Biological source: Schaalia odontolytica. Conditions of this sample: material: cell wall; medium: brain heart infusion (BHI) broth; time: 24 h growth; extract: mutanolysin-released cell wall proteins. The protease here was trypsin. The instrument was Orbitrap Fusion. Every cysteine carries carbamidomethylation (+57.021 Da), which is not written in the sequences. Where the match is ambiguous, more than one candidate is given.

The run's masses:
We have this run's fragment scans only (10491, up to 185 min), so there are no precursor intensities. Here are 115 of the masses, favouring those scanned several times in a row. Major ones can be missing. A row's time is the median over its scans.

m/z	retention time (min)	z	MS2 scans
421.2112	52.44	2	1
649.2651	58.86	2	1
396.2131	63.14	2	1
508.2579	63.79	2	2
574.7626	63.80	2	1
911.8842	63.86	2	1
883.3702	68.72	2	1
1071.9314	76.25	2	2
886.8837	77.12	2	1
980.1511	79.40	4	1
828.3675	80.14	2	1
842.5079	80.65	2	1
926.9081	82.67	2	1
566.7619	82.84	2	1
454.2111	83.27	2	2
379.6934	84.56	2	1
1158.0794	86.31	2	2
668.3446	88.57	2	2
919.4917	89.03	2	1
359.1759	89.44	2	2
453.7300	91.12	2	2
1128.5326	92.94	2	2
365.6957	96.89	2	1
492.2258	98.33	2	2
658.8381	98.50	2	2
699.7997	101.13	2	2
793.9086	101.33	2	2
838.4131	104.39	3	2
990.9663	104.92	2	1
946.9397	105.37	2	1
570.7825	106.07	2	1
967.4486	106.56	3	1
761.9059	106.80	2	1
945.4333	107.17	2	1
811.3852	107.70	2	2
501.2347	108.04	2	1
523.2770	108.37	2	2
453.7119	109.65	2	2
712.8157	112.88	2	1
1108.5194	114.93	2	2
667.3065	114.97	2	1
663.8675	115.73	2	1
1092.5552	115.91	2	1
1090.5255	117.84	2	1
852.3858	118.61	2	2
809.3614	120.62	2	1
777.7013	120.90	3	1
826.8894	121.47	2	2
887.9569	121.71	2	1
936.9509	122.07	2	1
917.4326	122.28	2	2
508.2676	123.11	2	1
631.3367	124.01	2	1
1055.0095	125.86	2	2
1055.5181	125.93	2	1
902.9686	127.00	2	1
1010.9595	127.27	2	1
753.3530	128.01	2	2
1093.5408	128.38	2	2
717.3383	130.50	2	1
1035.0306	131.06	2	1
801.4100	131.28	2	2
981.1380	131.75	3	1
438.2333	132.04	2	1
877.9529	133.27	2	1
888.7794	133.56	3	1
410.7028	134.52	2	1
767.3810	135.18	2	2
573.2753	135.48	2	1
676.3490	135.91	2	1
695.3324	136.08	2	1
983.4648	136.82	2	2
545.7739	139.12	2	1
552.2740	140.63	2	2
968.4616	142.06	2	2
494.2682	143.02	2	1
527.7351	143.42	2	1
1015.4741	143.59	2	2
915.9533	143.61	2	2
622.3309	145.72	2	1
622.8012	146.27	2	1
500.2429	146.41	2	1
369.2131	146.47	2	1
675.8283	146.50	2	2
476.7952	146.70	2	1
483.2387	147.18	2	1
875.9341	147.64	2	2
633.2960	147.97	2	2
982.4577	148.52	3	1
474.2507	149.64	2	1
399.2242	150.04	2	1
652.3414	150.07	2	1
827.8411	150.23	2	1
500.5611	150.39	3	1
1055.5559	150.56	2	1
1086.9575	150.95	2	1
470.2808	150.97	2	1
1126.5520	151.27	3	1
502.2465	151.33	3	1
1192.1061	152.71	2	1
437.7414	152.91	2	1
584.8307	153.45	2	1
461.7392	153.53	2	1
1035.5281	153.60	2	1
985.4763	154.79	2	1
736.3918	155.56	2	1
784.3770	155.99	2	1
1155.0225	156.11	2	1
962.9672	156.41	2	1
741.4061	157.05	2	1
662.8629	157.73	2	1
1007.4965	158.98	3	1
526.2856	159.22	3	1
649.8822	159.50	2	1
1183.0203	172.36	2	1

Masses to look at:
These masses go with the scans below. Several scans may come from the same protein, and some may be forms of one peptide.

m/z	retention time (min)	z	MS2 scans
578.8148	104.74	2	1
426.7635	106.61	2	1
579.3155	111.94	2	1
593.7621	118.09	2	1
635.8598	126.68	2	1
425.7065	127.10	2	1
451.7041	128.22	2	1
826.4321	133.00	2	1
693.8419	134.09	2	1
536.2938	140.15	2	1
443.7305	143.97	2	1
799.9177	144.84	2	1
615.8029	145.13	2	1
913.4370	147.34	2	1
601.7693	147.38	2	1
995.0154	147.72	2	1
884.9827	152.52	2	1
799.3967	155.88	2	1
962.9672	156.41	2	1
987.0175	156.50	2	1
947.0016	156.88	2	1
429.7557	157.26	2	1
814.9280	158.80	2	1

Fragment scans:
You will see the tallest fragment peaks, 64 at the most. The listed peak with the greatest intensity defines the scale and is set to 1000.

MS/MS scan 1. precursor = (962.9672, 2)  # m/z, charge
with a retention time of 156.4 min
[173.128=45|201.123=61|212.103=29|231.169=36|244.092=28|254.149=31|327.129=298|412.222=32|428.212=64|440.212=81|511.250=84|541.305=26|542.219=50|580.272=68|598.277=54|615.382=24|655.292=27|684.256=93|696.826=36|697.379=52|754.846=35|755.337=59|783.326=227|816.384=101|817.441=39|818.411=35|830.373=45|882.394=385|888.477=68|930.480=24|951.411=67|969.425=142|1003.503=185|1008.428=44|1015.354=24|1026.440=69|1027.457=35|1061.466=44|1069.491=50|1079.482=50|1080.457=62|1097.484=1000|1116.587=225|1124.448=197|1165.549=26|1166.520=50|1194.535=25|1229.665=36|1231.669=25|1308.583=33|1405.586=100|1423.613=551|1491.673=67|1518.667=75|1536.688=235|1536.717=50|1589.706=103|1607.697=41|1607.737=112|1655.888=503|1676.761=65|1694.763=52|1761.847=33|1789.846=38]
Labelled peaks: 1097.484 b11; 1423.613 b14; 882.394 b8; 327.129 internal PND; 1536.688 b15; 783.326 b7; 969.425 b9; 1607.737 b16; 1589.706 b16-H2O; 1405.586 b14-H2O; 684.256 b6; 511.250 internal PNDLA; 440.212 internal PNDL; 1518.667 b15-H2O; 1026.440 b10; 951.411 b9-H2O; 1676.761 b17-H2O; 1080.457 b11-NH3; 201.123 internal SL; 1694.763 b17; 1069.491 a11; 1079.482 b11-H2O; 173.128 internal SL-CO; 1008.428 b10-H2O; 1789.846 b18-H2O; 231.169 y2; 1308.583 b13; 212.103 internal PN; 1194.535 b12
Potential peptides:
- NDTDTHVVSGAPNDLASLV, probability 0.99
From: ACP S-malonyltransferase (APY09_06880, A0A0V8RSX2)

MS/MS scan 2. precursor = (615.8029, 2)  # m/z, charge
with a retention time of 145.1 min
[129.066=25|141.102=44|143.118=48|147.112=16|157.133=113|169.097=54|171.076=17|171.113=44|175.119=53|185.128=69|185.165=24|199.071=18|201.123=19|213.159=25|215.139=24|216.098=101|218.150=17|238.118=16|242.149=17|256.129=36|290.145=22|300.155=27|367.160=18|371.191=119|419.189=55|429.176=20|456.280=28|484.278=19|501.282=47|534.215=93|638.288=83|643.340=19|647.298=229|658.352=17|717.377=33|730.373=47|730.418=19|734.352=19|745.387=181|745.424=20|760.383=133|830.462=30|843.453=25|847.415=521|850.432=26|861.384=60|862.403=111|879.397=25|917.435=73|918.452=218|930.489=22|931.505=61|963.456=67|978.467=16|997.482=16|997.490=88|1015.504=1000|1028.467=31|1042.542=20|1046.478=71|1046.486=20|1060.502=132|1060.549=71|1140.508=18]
Labelled peaks: 1015.504 y9; 847.415 y7; 647.298 y5; 918.452 y8; 760.383 y6; 216.098 b2; 534.215 y4; 997.490 y9-H2O; 419.189 y3; 169.097 internal PA; 175.119 y1; 141.102 internal PA-CO; 256.129 internal PAS; 290.145 y2; 201.123 internal SI; 367.160 b4-NH3; 199.071 b2-NH3; 238.118 internal PAS-H2O
Potential peptides:
- TNPASILDEDR, probability 0.99
From: ACP S-malonyltransferase (APY09_06880, A0A0V8RSX2)

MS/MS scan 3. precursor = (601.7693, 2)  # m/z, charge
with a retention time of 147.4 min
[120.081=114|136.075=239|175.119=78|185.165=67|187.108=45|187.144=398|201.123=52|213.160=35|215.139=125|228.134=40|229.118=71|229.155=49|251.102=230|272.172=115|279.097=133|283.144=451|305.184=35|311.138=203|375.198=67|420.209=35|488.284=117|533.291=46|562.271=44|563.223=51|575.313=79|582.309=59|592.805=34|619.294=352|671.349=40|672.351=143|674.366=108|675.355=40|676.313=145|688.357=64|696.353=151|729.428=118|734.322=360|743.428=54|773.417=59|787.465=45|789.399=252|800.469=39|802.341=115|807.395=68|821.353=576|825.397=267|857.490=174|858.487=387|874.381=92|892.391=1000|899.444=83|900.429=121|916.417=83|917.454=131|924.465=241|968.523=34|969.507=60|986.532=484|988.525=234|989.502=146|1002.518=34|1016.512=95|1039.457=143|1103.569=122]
Labelled peaks: nothing assigned
Potential peptides: no peptide assigned

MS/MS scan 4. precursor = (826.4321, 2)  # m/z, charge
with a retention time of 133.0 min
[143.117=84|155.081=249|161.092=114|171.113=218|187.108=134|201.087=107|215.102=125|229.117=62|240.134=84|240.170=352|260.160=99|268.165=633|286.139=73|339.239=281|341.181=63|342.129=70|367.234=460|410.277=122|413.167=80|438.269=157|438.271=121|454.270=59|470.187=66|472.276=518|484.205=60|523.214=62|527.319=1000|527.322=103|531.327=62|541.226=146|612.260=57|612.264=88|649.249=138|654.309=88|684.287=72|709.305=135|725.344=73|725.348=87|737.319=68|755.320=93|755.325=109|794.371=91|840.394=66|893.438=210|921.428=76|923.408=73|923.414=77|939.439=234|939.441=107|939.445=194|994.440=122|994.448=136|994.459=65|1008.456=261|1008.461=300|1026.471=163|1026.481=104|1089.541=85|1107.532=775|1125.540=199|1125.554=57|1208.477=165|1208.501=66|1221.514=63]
Labelled peaks: 527.319 y6; 1107.532 b12-H2O; 268.165 internal PGI; 367.234 internal VPGI; 1008.461 b11-H2O; 1125.540 b12; 1026.471 b11; 438.269 internal PGIVA; 187.108 a2; 215.102 b2; 161.092 y2; 939.441 b10; 260.160 y3; 755.320 b8; 413.167 internal PDEA; 921.428 b10-H2O; 286.139 b3; 684.287 b7; 342.129 internal PDE; 341.181 internal SVPG; 484.205 internal PDEAA
Potential peptides:
- DVAGPDEAALSVPGIVAA, probability 0.99
From: ACP S-malonyltransferase (APY09_06880, A0A0V8RSX2)

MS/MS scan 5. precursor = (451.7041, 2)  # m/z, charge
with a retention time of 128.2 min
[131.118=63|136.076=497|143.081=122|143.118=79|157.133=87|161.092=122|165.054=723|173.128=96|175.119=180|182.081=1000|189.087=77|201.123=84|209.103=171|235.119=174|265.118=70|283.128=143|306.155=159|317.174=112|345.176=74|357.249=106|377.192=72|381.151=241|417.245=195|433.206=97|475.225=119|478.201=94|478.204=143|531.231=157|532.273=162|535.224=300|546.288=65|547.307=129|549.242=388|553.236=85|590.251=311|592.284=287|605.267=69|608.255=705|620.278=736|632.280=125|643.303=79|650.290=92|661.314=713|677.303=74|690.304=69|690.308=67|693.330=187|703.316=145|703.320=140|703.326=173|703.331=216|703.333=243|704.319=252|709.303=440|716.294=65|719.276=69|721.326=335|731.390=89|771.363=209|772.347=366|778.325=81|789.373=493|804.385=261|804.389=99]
Labelled peaks: 182.081 y1; 620.278 b7; 136.076 imm Y; 549.242 b6; 721.326 b8; 592.284 a7; 381.151 internal HAGD; 693.330 a8; 306.155 b3; 531.231 b6-H2O; 703.316 b8-H2O; 283.128 y2; 478.204 internal PHAGD; 377.192 b4; 265.118 y2-H2O; 716.294 y7-H2O
Potential peptides:
- APHAGDATY, probability 0.99
From: ACP S-malonyltransferase (APY09_06880, A0A0V8RSX2)

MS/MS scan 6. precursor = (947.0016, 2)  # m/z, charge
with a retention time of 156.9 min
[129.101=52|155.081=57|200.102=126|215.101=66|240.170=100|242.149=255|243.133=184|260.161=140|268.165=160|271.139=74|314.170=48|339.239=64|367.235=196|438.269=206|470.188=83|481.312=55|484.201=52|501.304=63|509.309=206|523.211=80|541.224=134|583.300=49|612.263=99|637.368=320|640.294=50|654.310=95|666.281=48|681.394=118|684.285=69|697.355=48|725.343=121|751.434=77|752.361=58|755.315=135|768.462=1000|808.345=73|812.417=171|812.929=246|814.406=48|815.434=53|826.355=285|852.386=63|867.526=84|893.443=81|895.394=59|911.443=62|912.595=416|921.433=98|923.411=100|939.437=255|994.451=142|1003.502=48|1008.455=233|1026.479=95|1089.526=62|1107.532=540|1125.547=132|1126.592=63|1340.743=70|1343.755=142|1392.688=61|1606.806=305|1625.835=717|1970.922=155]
Compared with scan 4, the neutral mass is about 241.14 Da heavier. The peaks in common include that scan's b2, b7, b8, b10, b11 and b12. Moved by the same mass: that scan's y3 to 501.304 (y5 here), y6 to 768.462 (y8 here).
Labelled peaks: 768.462 y8; 1107.532 b12-H2O; 826.355 b9; 939.437 b10; 242.149 y2-H2O; 1008.455 b11-H2O; 509.309 internal PGIVAA; 438.269 internal PGIVA; 367.235 internal VPGI; 243.133 y2-NH3; 268.165 internal PGI; 260.161 y2; 755.315 b8; 1125.547 b12; 921.433 b10-H2O; 1026.479 b11; 867.526 y9; 751.434 y8-NH3; 271.139 internal AAQ; 808.345 b9-H2O; 684.285 b7; 215.101 b2; 501.304 y5; 911.443 a10; 1392.688 b15; 484.201 internal PDEAA; 314.170 y3-NH3; 666.281 b7-H2O
Potential peptides:
- DVAGPDEAALSVPGIVAAQL, probability 0.90
From: ACP S-malonyltransferase (APY09_06880, A0A0V8RSX2)

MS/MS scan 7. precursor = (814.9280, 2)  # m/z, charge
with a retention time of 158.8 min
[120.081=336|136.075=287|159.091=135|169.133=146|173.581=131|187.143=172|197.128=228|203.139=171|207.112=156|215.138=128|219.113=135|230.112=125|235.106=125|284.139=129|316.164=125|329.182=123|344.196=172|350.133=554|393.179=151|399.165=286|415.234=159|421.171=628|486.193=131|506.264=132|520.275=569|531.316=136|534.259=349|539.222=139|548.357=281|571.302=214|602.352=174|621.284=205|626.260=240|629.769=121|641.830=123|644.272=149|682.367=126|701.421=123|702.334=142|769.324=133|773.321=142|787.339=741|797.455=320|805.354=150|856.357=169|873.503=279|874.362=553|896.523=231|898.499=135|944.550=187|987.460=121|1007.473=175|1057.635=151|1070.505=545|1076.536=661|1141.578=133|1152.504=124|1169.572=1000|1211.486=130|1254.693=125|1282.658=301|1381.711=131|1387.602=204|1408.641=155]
Labelled peaks: 1169.572 b11; 1070.505 b10; 1282.658 b12; 136.075 imm Y; 571.302 b5; 702.334 b6; 1141.578 a11; 1381.711 b13; 682.367 b13-H2O^2+; 230.112 y3-H2O; 329.182 y4-H2O; 641.830 b12^2+
Potential peptides:
- YGRPPMPVDGVLVGTA, probability 0.70
From: ACP S-malonyltransferase (APY09_06880, A0A0V8RSX2), if the peptide is right

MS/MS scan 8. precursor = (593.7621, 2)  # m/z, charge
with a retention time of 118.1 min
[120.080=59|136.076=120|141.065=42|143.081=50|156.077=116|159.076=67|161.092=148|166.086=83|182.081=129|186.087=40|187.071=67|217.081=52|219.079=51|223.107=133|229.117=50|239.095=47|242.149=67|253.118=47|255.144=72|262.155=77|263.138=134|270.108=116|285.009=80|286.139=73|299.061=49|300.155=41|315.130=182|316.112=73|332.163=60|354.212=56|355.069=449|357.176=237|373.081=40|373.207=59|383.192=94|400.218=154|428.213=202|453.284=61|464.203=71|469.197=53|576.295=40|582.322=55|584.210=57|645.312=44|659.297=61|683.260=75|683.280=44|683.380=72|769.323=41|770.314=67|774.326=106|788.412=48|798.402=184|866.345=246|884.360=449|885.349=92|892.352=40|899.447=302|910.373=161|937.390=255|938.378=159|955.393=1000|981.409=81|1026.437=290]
Labelled peaks: 955.393 b9; 884.360 b8; 1026.437 b10; 937.390 b9-H2O; 866.345 b8-H2O; 938.378 b9-NH3; 161.092 y2; 159.076 a2; 770.314 b7; 187.071 b2; 584.210 b5; 469.197 b9-H2O^2+; 143.081 y2-H2O; 683.280 b6
Potential peptides:
- ADMHEVSNAAAA, probability 0.99
From: ACP S-malonyltransferase (APY09_06880, A0A0V8RSX2)

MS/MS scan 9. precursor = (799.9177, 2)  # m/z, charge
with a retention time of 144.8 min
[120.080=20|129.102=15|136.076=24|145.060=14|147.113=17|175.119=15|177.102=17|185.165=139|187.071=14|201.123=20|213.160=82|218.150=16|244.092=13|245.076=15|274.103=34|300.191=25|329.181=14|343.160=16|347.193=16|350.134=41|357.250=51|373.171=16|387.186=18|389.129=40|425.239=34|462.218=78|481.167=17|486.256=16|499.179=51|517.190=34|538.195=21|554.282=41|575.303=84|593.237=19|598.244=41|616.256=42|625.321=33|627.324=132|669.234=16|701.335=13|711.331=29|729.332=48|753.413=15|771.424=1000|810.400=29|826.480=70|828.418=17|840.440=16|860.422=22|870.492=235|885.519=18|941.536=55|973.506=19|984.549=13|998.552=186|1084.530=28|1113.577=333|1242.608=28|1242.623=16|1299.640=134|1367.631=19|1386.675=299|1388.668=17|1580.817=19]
Labelled peaks: 771.424 y7; 1113.577 y11; 1386.675 y14; 870.492 y8; 998.552 y10; 185.165 a2; 1299.640 y13; 575.303 y5; 213.160 b2; 462.218 y4; 941.536 y9; 554.282 internal PVIDE; 389.129 internal SGED; 274.103 internal SGE; 425.239 internal PVID; 625.321 internal PVIDEA; 711.331 b8-H2O; 810.400 b9-H2O; 300.191 b3; 201.123 y2-NH3; 387.186 internal LSGE; 147.113 y1; 486.256 b5; 218.150 y2; 347.193 y3; 1242.623 y12; 343.160 internal DGAV; 245.076 internal ED; 129.102 y1-H2O; 753.413 y7-H2O; 187.071 internal GE; 329.181 y3-H2O; 145.060 internal SG; 244.092 internal DGA
Potential peptides:
- VLSGEDGAVPVIDEAK, probability 0.99
From: ACP S-malonyltransferase (APY09_06880, A0A0V8RSX2)

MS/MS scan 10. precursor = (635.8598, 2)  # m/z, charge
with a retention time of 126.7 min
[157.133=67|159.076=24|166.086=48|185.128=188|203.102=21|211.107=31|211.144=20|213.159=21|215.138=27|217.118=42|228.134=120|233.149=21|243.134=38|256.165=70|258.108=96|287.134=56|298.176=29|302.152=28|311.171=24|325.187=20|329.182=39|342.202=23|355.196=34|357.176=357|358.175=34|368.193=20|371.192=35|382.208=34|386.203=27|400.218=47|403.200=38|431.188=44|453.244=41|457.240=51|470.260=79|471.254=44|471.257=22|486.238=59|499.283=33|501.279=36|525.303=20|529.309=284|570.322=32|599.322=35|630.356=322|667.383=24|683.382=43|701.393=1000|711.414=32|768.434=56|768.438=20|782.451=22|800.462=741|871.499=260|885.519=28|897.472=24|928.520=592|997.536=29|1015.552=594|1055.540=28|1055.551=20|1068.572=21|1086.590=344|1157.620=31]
Labelled peaks: 701.393 y7; 800.462 y8; 1015.552 y11; 928.520 y10; 1086.590 y12; 630.356 y6; 529.309 y5; 871.499 y9; 185.128 b2; 228.134 internal GAV; 256.165 b3; 157.133 a2; 287.134 internal AASG; 400.218 b5; 683.382 y7-H2O; 453.244 b6-H2O; 355.196 internal PVAS; 382.208 b5-H2O; 570.322 b7; 1157.620 y13; 997.536 y11-H2O; 298.176 internal TPV; 159.076 internal AS; 471.257 b6; 782.451 y8-H2O; 1068.572 y12-H2O; 325.187 b4-H2O
Potential peptides:
- LAASGAVATPVASR, probability 0.99
From: ACP S-malonyltransferase (APY09_06880, A0A0V8RSX2)

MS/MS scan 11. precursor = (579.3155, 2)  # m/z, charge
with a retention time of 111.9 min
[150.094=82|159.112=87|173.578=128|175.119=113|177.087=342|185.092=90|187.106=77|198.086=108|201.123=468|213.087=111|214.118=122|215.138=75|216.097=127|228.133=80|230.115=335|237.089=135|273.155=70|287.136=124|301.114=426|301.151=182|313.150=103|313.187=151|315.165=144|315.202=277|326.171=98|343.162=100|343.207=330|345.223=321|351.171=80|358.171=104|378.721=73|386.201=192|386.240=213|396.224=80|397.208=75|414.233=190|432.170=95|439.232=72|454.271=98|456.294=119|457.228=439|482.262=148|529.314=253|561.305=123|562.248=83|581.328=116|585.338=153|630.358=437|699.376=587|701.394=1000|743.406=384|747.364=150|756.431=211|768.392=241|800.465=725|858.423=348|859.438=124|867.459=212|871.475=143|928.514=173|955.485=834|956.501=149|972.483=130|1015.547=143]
Compared with scan 10, this peptide measures about 113.09 Da lighter. The peaks in common include that scan's y5, y6, y7, y8, y10 and y11. Shifted by that mass: scan 10's b5 to 287.136 (b4 here), b6 to 358.171 (b5 here).
Labelled peaks: 701.394 y7; 800.465 y8; 630.358 y6; 230.115 b3; 529.314 y5; 928.514 y10; 315.165 internal SGAV; 1015.547 y11; 216.097 internal ASG; 287.136 b4; 175.119 y1; 198.086 internal ASG-H2O; 358.171 b5; 228.133 internal GAV; 439.232 b6-H2O
Potential peptides:
- AASGAVATPVASR, probability 0.99
From: ACP S-malonyltransferase (APY09_06880, A0A0V8RSX2)

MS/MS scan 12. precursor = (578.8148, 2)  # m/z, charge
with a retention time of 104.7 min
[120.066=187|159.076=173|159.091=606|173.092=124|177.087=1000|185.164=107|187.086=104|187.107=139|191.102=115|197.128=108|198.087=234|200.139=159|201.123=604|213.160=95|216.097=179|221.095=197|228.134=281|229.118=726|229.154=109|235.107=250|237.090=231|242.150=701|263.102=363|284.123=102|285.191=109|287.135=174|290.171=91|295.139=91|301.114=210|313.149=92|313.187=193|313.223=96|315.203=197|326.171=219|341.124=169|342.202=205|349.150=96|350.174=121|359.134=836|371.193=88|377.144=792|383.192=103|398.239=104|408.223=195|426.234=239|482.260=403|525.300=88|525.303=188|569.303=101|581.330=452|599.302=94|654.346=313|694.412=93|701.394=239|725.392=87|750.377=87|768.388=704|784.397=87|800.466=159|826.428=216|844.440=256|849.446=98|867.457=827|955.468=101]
Labelled peaks: 177.087 y2; 867.457 b10; 768.388 b9; 581.330 internal PIDGVV; 482.260 internal PIDGV; 198.087 b3-H2O; 326.171 internal PID; 216.097 b3; 287.135 b4; 159.076 b2; 383.192 internal PIDG; 849.446 b10-H2O; 313.149 internal SGAP; 290.171 y3; 371.193 internal DGVV; 750.377 b9-H2O
Potential peptides:
- ASGAPIDGVVISA, probability 0.99
From: ACP S-malonyltransferase (APY09_06880, A0A0V8RSX2)

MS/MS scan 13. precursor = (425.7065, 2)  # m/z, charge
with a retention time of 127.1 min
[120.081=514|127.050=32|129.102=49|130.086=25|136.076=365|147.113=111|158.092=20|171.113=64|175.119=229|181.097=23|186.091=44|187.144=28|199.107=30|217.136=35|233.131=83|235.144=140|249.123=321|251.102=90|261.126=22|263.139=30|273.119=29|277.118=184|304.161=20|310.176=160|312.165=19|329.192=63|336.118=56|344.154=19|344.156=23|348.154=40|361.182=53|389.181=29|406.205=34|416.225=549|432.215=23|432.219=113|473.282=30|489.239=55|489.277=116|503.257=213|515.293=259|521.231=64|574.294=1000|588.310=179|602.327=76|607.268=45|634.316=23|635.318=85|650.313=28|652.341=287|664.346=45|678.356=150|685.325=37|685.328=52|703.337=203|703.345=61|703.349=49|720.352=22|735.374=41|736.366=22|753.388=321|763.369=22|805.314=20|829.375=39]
Labelled peaks: 574.294 y6; 120.081 imm F; 249.123 a2; 175.119 y1; 503.257 y5; 703.337 y7; 277.118 b2; 432.219 y4; 361.182 y3; 348.154 b3; 685.325 y7-H2O; 273.119 y2-NH3; 344.156 y3-NH3; 158.092 y1-NH3
Potential peptides:
- FEAAAADR, probability 0.99
From: ACP S-malonyltransferase (APY09_06880, A0A0V8RSX2)

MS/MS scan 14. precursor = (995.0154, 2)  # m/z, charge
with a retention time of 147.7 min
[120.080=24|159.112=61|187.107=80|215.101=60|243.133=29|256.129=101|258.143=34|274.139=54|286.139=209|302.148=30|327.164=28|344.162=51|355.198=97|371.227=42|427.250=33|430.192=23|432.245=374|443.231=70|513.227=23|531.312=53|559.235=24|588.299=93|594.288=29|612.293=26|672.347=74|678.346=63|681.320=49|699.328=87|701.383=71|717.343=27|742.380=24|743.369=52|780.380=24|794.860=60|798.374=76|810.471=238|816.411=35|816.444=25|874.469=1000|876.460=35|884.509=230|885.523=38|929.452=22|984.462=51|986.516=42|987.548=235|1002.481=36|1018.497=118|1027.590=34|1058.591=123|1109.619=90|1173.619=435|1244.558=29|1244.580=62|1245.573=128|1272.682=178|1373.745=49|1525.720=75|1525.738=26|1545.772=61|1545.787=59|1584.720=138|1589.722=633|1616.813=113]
Labelled peaks: 874.469 y8; 1173.619 y11; 432.245 y4; 810.471 y8-CH4SO; 987.548 y9; 286.139 internal VDA; 1272.682 y12; 1058.591 y10; 1616.813 y16; 256.129 b3-H2O; 355.198 b4-H2O; 1109.619 y11-CH4SO; 699.328 b8-H2O; 187.107 b2; 443.231 internal PVM(+15.99)V; 678.346 y6; 159.112 a2; 215.101 internal VD; 1545.787 y15; 274.139 b3; 531.312 y5; 344.162 internal PVM(+15.99); 984.462 b11-H2O; 1373.745 y13; 986.516 precursor-NH3^2+; 1002.481 b11; 816.411 b9; 258.143 internal SVA; 717.343 b8
Potential peptides:
- SVSVAGDTVDALPVM(+15.99)VPSTK, probability 0.99
From: ACP S-malonyltransferase (APY09_06880, A0A0V8RSX2)

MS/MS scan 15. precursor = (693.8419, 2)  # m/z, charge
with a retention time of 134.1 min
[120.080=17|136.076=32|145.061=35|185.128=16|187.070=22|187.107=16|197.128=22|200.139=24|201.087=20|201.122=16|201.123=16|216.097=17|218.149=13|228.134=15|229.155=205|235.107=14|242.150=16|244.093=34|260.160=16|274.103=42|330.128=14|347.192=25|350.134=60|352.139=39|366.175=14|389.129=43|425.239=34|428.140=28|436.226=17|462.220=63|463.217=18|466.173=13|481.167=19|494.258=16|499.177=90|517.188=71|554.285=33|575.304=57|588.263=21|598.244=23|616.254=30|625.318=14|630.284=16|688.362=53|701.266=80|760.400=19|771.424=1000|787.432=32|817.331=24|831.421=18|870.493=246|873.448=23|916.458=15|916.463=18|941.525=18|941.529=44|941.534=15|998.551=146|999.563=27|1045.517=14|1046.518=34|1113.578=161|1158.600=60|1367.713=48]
Against scan 9, this peptide measures about 212.15 Da lighter. Shared peaks include scan 9's y3, y4, y5, y7, y8, y9, y10 and y11. Moved by the same mass: scan 9's b5 to 274.103 (b3 here).
Labelled peaks: 771.424 y7; 870.493 y8; 1113.578 y11; 998.551 y10; 499.177 b6-H2O; 517.188 b6; 462.220 y4; 575.304 y5; 941.529 y9; 389.129 b4; 274.103 b3; 145.061 b2; 244.093 internal DGA; 425.239 internal PVID; 554.285 internal PVIDE; 616.254 b7; 428.140 b5-H2O; 347.192 y3; 200.139 y2-H2O; 598.244 b7-H2O; 197.128 internal VP; 187.070 internal GE; 588.263 a7; 201.087 internal EA; 201.123 y2-NH3; 228.134 internal GAV; 625.318 internal PVIDEA; 218.149 y2
Potential peptides:
- SGEDGAVPVIDEAK, probability 0.99
From: ACP S-malonyltransferase (APY09_06880, A0A0V8RSX2)

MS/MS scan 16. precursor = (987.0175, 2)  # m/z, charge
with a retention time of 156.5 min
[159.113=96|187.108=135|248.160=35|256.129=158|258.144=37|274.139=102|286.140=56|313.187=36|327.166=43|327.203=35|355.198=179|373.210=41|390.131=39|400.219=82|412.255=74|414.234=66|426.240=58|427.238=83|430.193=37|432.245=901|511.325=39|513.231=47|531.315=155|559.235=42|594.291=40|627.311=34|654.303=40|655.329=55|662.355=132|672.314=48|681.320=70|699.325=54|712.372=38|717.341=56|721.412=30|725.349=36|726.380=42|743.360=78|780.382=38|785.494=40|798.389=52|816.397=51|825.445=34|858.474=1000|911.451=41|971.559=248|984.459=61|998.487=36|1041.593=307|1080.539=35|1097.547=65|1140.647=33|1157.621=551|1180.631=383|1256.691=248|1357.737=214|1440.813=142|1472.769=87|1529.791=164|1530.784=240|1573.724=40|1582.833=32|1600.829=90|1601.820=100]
Against scan 14, this peptide measures about 16.00 Da lighter. Recurring here: scan 14's b2, b3, b8, y4 and y5. Shifted by that mass: that scan's y6 to 662.355, y8 to 858.474, y9 to 971.559, y11 to 1157.621, y12 to 1256.691.
Labelled peaks: 858.474 y8; 432.245 y4; 1157.621 y11; 1256.691 y12; 971.559 y9; 1530.784 y15 isotope; 1357.737 y13; 355.198 b4-H2O; 1529.791 y15; 256.129 b3-H2O; 531.315 y5; 187.108 b2; 662.355 y6; 274.139 b3; 1601.820 y16 isotope; 159.113 a2; 1600.829 y16; 1472.769 y14; 427.238 internal PVMV; 414.234 y4-H2O; 1097.547 b12-H2O; 984.459 b11-H2O; 286.140 internal VDA; 717.341 b8; 699.325 b8-H2O; 373.210 b4; 258.144 internal SVA; 248.160 y2
Potential peptides:
- SVSVAGDTVDALPVMVPSTK, probability 0.99
From: ACP S-malonyltransferase (APY09_06880, A0A0V8RSX2)

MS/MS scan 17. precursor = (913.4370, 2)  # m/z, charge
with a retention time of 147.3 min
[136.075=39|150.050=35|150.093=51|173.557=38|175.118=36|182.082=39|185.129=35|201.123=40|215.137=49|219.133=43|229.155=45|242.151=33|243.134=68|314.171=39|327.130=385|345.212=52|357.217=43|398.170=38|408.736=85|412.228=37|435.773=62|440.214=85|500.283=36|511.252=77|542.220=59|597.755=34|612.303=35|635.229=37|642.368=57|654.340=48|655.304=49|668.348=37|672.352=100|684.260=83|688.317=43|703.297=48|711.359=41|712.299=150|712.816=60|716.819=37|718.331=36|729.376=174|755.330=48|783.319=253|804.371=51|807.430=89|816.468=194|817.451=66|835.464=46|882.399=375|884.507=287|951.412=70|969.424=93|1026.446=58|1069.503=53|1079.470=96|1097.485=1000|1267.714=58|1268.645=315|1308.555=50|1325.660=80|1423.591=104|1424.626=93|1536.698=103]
Compared with scan 1, this peptide measures about 99.06 Da lighter. Shared peaks include that scan's b6, b7, b8, b9, b10, b11, b14 and b15.
Labelled peaks: 1097.485 b11; 327.130 internal PND; 882.399 b8; 783.319 b7; 729.376 y7; 712.299 b14^2+; 1423.591 b14; 1536.698 b15; 1079.470 b11-H2O; 969.424 b9; 440.214 internal PNDL; 684.260 b6; 511.252 internal PNDLA; 951.412 b9-H2O; 1026.446 b10; 804.371 b16^2+; 703.297 b14-H2O^2+; 755.330 a7; 219.133 y2; 711.359 y7-H2O; 201.123 y2-H2O; 185.129 internal LA
Potential peptides:
- NDTDTHVVSGAPNDLASL, probability 0.99
From: ACP S-malonyltransferase (APY09_06880, A0A0V8RSX2)

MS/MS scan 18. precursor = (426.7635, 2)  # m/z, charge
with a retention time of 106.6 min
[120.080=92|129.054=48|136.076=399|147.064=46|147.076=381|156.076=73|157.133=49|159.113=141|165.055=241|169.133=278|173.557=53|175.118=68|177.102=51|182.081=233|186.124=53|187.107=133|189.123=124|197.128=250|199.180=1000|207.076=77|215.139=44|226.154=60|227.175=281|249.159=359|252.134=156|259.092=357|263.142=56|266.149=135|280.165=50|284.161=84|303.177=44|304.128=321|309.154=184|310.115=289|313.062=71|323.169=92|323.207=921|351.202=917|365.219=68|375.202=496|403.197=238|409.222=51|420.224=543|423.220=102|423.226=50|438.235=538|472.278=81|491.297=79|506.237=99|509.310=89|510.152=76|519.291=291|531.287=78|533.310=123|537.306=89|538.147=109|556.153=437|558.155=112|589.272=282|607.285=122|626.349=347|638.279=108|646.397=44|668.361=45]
Labelled peaks: 199.180 a2; 626.349 y7; 227.175 b2; 189.123 y2; 472.278 y5; 646.397 b7-H2O
Potential peptides:
- IIPGPVSVA, probability 0.30
From: ACP S-malonyltransferase (APY09_06880, A0A0V8RSX2), if the peptide is right

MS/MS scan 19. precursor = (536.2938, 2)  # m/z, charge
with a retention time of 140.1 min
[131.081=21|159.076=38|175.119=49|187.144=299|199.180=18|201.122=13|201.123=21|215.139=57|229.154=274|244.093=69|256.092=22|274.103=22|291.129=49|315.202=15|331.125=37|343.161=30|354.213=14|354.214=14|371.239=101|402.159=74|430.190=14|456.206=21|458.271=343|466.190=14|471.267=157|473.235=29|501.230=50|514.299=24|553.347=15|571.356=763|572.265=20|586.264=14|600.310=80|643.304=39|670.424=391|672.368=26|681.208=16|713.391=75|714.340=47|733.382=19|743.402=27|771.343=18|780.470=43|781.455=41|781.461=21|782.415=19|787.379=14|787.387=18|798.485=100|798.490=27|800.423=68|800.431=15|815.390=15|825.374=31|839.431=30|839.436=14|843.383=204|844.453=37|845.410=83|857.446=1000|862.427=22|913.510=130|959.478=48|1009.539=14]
Labelled peaks: 571.356 y5; 670.424 y6; 458.271 y4; 913.510 y8; 371.239 y3; 798.485 y7; 402.159 b4; 244.093 internal DQ; 501.230 b5; 175.119 y1; 780.470 y7-H2O; 781.455 y7-NH3; 159.076 b2; 331.125 internal SDQ; 343.161 internal DQV; 473.235 a5; 274.103 b3; 256.092 b3-H2O; 201.123 internal LS; 131.081 a2; 553.347 y5-H2O; 354.213 y3-NH3; 430.190 internal SDQV
Potential peptides:
- ASDQVLSPVR, probability 0.99
From: ACP S-malonyltransferase (APY09_06880, A0A0V8RSX2)

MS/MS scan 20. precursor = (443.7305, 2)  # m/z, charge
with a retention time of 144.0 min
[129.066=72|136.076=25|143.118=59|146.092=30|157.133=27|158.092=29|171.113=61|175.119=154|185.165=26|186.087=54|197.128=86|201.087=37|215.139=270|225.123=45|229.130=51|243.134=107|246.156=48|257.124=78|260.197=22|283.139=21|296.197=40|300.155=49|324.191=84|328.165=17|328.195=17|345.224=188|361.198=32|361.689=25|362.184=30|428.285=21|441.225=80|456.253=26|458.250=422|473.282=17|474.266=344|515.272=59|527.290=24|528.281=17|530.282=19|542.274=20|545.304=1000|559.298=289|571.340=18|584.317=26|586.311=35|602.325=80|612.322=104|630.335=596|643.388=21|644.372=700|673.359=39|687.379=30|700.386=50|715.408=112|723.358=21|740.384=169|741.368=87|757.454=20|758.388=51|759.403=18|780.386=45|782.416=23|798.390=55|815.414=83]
Labelled peaks: 630.335 y5; 458.250 y3; 559.298 y4; 740.384 y6-H2O; 175.119 y1; 612.322 y5-H2O; 741.368 y6-NH3; 815.414 y7; 441.225 y3-NH3; 257.124 b3; 129.066 b2; 798.390 y7-NH3; 229.130 a3; 758.388 y6; 361.198 y2; 158.092 y1-NH3; 542.274 y4-NH3; 328.165 b4
Potential peptides:
- AGQATPWR, probability 0.99
From: ACP S-malonyltransferase (APY09_06880, A0A0V8RSX2)

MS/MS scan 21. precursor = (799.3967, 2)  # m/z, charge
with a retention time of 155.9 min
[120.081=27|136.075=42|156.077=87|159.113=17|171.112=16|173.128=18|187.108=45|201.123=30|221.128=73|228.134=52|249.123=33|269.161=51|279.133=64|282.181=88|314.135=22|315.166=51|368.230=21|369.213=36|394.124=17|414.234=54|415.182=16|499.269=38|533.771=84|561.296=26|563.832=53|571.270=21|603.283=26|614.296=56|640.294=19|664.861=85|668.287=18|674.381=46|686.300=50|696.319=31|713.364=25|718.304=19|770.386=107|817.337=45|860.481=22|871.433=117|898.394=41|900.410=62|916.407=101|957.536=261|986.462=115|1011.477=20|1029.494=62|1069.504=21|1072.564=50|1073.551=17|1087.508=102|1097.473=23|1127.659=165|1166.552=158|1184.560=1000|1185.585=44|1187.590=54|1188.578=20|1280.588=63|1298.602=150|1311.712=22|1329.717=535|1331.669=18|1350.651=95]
Labelled peaks: 1184.560 y11; 1166.552 y11-H2O; 1298.602 y12; 871.433 y8; 986.462 y9; 770.386 y7; 1087.508 y10; 282.181 b3-H2O; 156.077 y1; 1280.588 y12-H2O; 614.296 y5; 414.234 b4; 228.134 internal LN; 315.166 internal SLN; 269.161 y2; 187.108 b2; 499.269 y4; 201.123 internal SL; 713.364 y6; 314.135 internal PTD; 368.230 y3; 571.270 internal PTDTGV; 1069.504 y10-H2O; 173.128 internal SL-CO; 159.113 a2; 415.182 internal PTDT
Potential peptides:
- VSLNPTDTGVDMVIH, probability 0.99
From: ACP S-malonyltransferase (APY09_06880, A0A0V8RSX2)

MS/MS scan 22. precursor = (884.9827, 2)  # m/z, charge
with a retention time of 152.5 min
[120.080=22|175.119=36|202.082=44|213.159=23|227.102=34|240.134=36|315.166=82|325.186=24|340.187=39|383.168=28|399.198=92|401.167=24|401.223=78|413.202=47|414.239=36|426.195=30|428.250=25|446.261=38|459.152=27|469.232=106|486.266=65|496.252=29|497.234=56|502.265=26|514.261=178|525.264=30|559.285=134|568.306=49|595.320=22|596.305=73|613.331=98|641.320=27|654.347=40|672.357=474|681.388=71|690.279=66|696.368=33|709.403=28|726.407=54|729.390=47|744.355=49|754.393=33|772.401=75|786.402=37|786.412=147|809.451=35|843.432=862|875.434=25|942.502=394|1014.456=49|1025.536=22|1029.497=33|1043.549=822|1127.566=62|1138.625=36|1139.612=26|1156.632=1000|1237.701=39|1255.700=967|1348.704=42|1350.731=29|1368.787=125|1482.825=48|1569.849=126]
Labelled peaks: 1156.632 y12; 1255.700 y13; 843.432 y9; 1043.549 y11; 942.502 y10; 514.261 b5; 786.412 y8; 559.285 y5; 1569.849 y16; 1368.787 y14; 613.331 b6; 315.166 internal SNI; 596.305 b6-NH3; 486.266 a5; 497.234 b5-NH3; 726.407 b7; 1482.825 y15; 729.390 y7; 202.082 internal SN; 1237.701 y13-H2O; 175.119 y1; 1138.625 y12-H2O; 809.451 b8-H2O; 227.102 internal PE; 1350.731 b15-H2O; 496.252 b5-H2O; 383.168 b4-H2O; 1139.612 y12-NH3; 502.265 y4; 213.159 internal IV; 1025.536 y11-H2O; 595.320 b6-H2O
Potential peptides:
- AQSNIVLTVGGGIGTPER, probability 0.99
From: ACP S-malonyltransferase (APY09_06880, A0A0V8RSX2)

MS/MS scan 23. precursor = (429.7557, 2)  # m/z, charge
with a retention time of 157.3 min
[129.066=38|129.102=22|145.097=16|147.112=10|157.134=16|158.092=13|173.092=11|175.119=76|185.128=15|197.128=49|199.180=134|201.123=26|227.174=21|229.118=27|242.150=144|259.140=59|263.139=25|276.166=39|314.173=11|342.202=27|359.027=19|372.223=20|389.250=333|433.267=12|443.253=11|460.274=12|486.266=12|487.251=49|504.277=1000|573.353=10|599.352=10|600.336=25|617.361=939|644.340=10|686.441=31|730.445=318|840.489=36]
Labelled peaks: 504.277 y4; 617.361 y5; 389.250 y3; 730.445 y6; 242.150 b3; 199.180 internal LI-CO; 175.119 y1; 259.140 y2-NH3; 487.251 y4-NH3; 276.166 y2; 129.066 b2; 342.202 internal LID; 229.118 internal ID; 201.123 internal ID-CO; 600.336 y5-NH3; 227.174 internal LI; 372.223 y3-NH3; 157.134 internal AL-CO; 185.128 internal AL; 158.092 y1-NH3; 486.266 y4-H2O; 599.352 y5-H2O
Potential peptides:
- GALIDLTR, probability 0.99
From: ACP S-malonyltransferase (APY09_06880, A0A0V8RSX2)

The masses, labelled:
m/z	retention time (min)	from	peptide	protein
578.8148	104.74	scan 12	ASGAPIDGVVISA	ACP S-malonyltransferase (A0A0V8RSX2)
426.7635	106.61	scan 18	IIPGPVSVA (only a guess)	ACP S-malonyltransferase (A0A0V8RSX2), if the peptide is right
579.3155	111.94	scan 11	AASGAVATPVASR	ACP S-malonyltransferase (A0A0V8RSX2)
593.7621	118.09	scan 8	ADMHEVSNAAAA	ACP S-malonyltransferase (A0A0V8RSX2)
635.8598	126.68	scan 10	LAASGAVATPVASR	ACP S-malonyltransferase (A0A0V8RSX2)
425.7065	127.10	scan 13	FEAAAADR	ACP S-malonyltransferase (A0A0V8RSX2)
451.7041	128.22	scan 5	APHAGDATY	ACP S-malonyltransferase (A0A0V8RSX2)
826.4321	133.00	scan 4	DVAGPDEAALSVPGIVAA	ACP S-malonyltransferase (A0A0V8RSX2)
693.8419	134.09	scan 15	SGEDGAVPVIDEAK	ACP S-malonyltransferase (A0A0V8RSX2)
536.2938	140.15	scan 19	ASDQVLSPVR	ACP S-malonyltransferase (A0A0V8RSX2)
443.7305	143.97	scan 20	AGQATPWR	ACP S-malonyltransferase (A0A0V8RSX2)
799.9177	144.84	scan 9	VLSGEDGAVPVIDEAK	ACP S-malonyltransferase (A0A0V8RSX2)
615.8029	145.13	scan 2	TNPASILDEDR	ACP S-malonyltransferase (A0A0V8RSX2)
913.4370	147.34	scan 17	NDTDTHVVSGAPNDLASL	ACP S-malonyltransferase (A0A0V8RSX2)
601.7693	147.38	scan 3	no label	-
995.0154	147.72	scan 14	SVSVAGDTVDALPVM(+15.99)VPSTK	ACP S-malonyltransferase (A0A0V8RSX2)
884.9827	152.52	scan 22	AQSNIVLTVGGGIGTPER	ACP S-malonyltransferase (A0A0V8RSX2)
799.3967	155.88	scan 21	VSLNPTDTGVDMVIH	ACP S-malonyltransferase (A0A0V8RSX2)
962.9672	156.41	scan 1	NDTDTHVVSGAPNDLASLV	ACP S-malonyltransferase (A0A0V8RSX2)
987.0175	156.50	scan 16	SVSVAGDTVDALPVMVPSTK	ACP S-malonyltransferase (A0A0V8RSX2)
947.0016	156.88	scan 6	DVAGPDEAALSVPGIVAAQL	ACP S-malonyltransferase (A0A0V8RSX2)
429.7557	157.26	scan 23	GALIDLTR	ACP S-malonyltransferase (A0A0V8RSX2)
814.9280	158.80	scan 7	YGRPPMPVDGVLVGTA (uncertain)	ACP S-malonyltransferase (A0A0V8RSX2), if the peptide is right

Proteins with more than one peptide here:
- Scans 1, 2, 4, 5, 6, 8, 9, 10, 11, 12, 13, 14, 15, 16, 17, 19, 20, 21, 22 and 23: 19 peptides of ACP S-malonyltransferase (APY09_06880, A0A0V8RSX2). These scans cover residues 17-24, 46-55, 82-109, 169-177, 209-227, 480-492, 571-588, 667-678, 871-892, 920-945, 970-985 and 1002-1021 of its 3075 residues. Scans 7 and 18 may belong here too.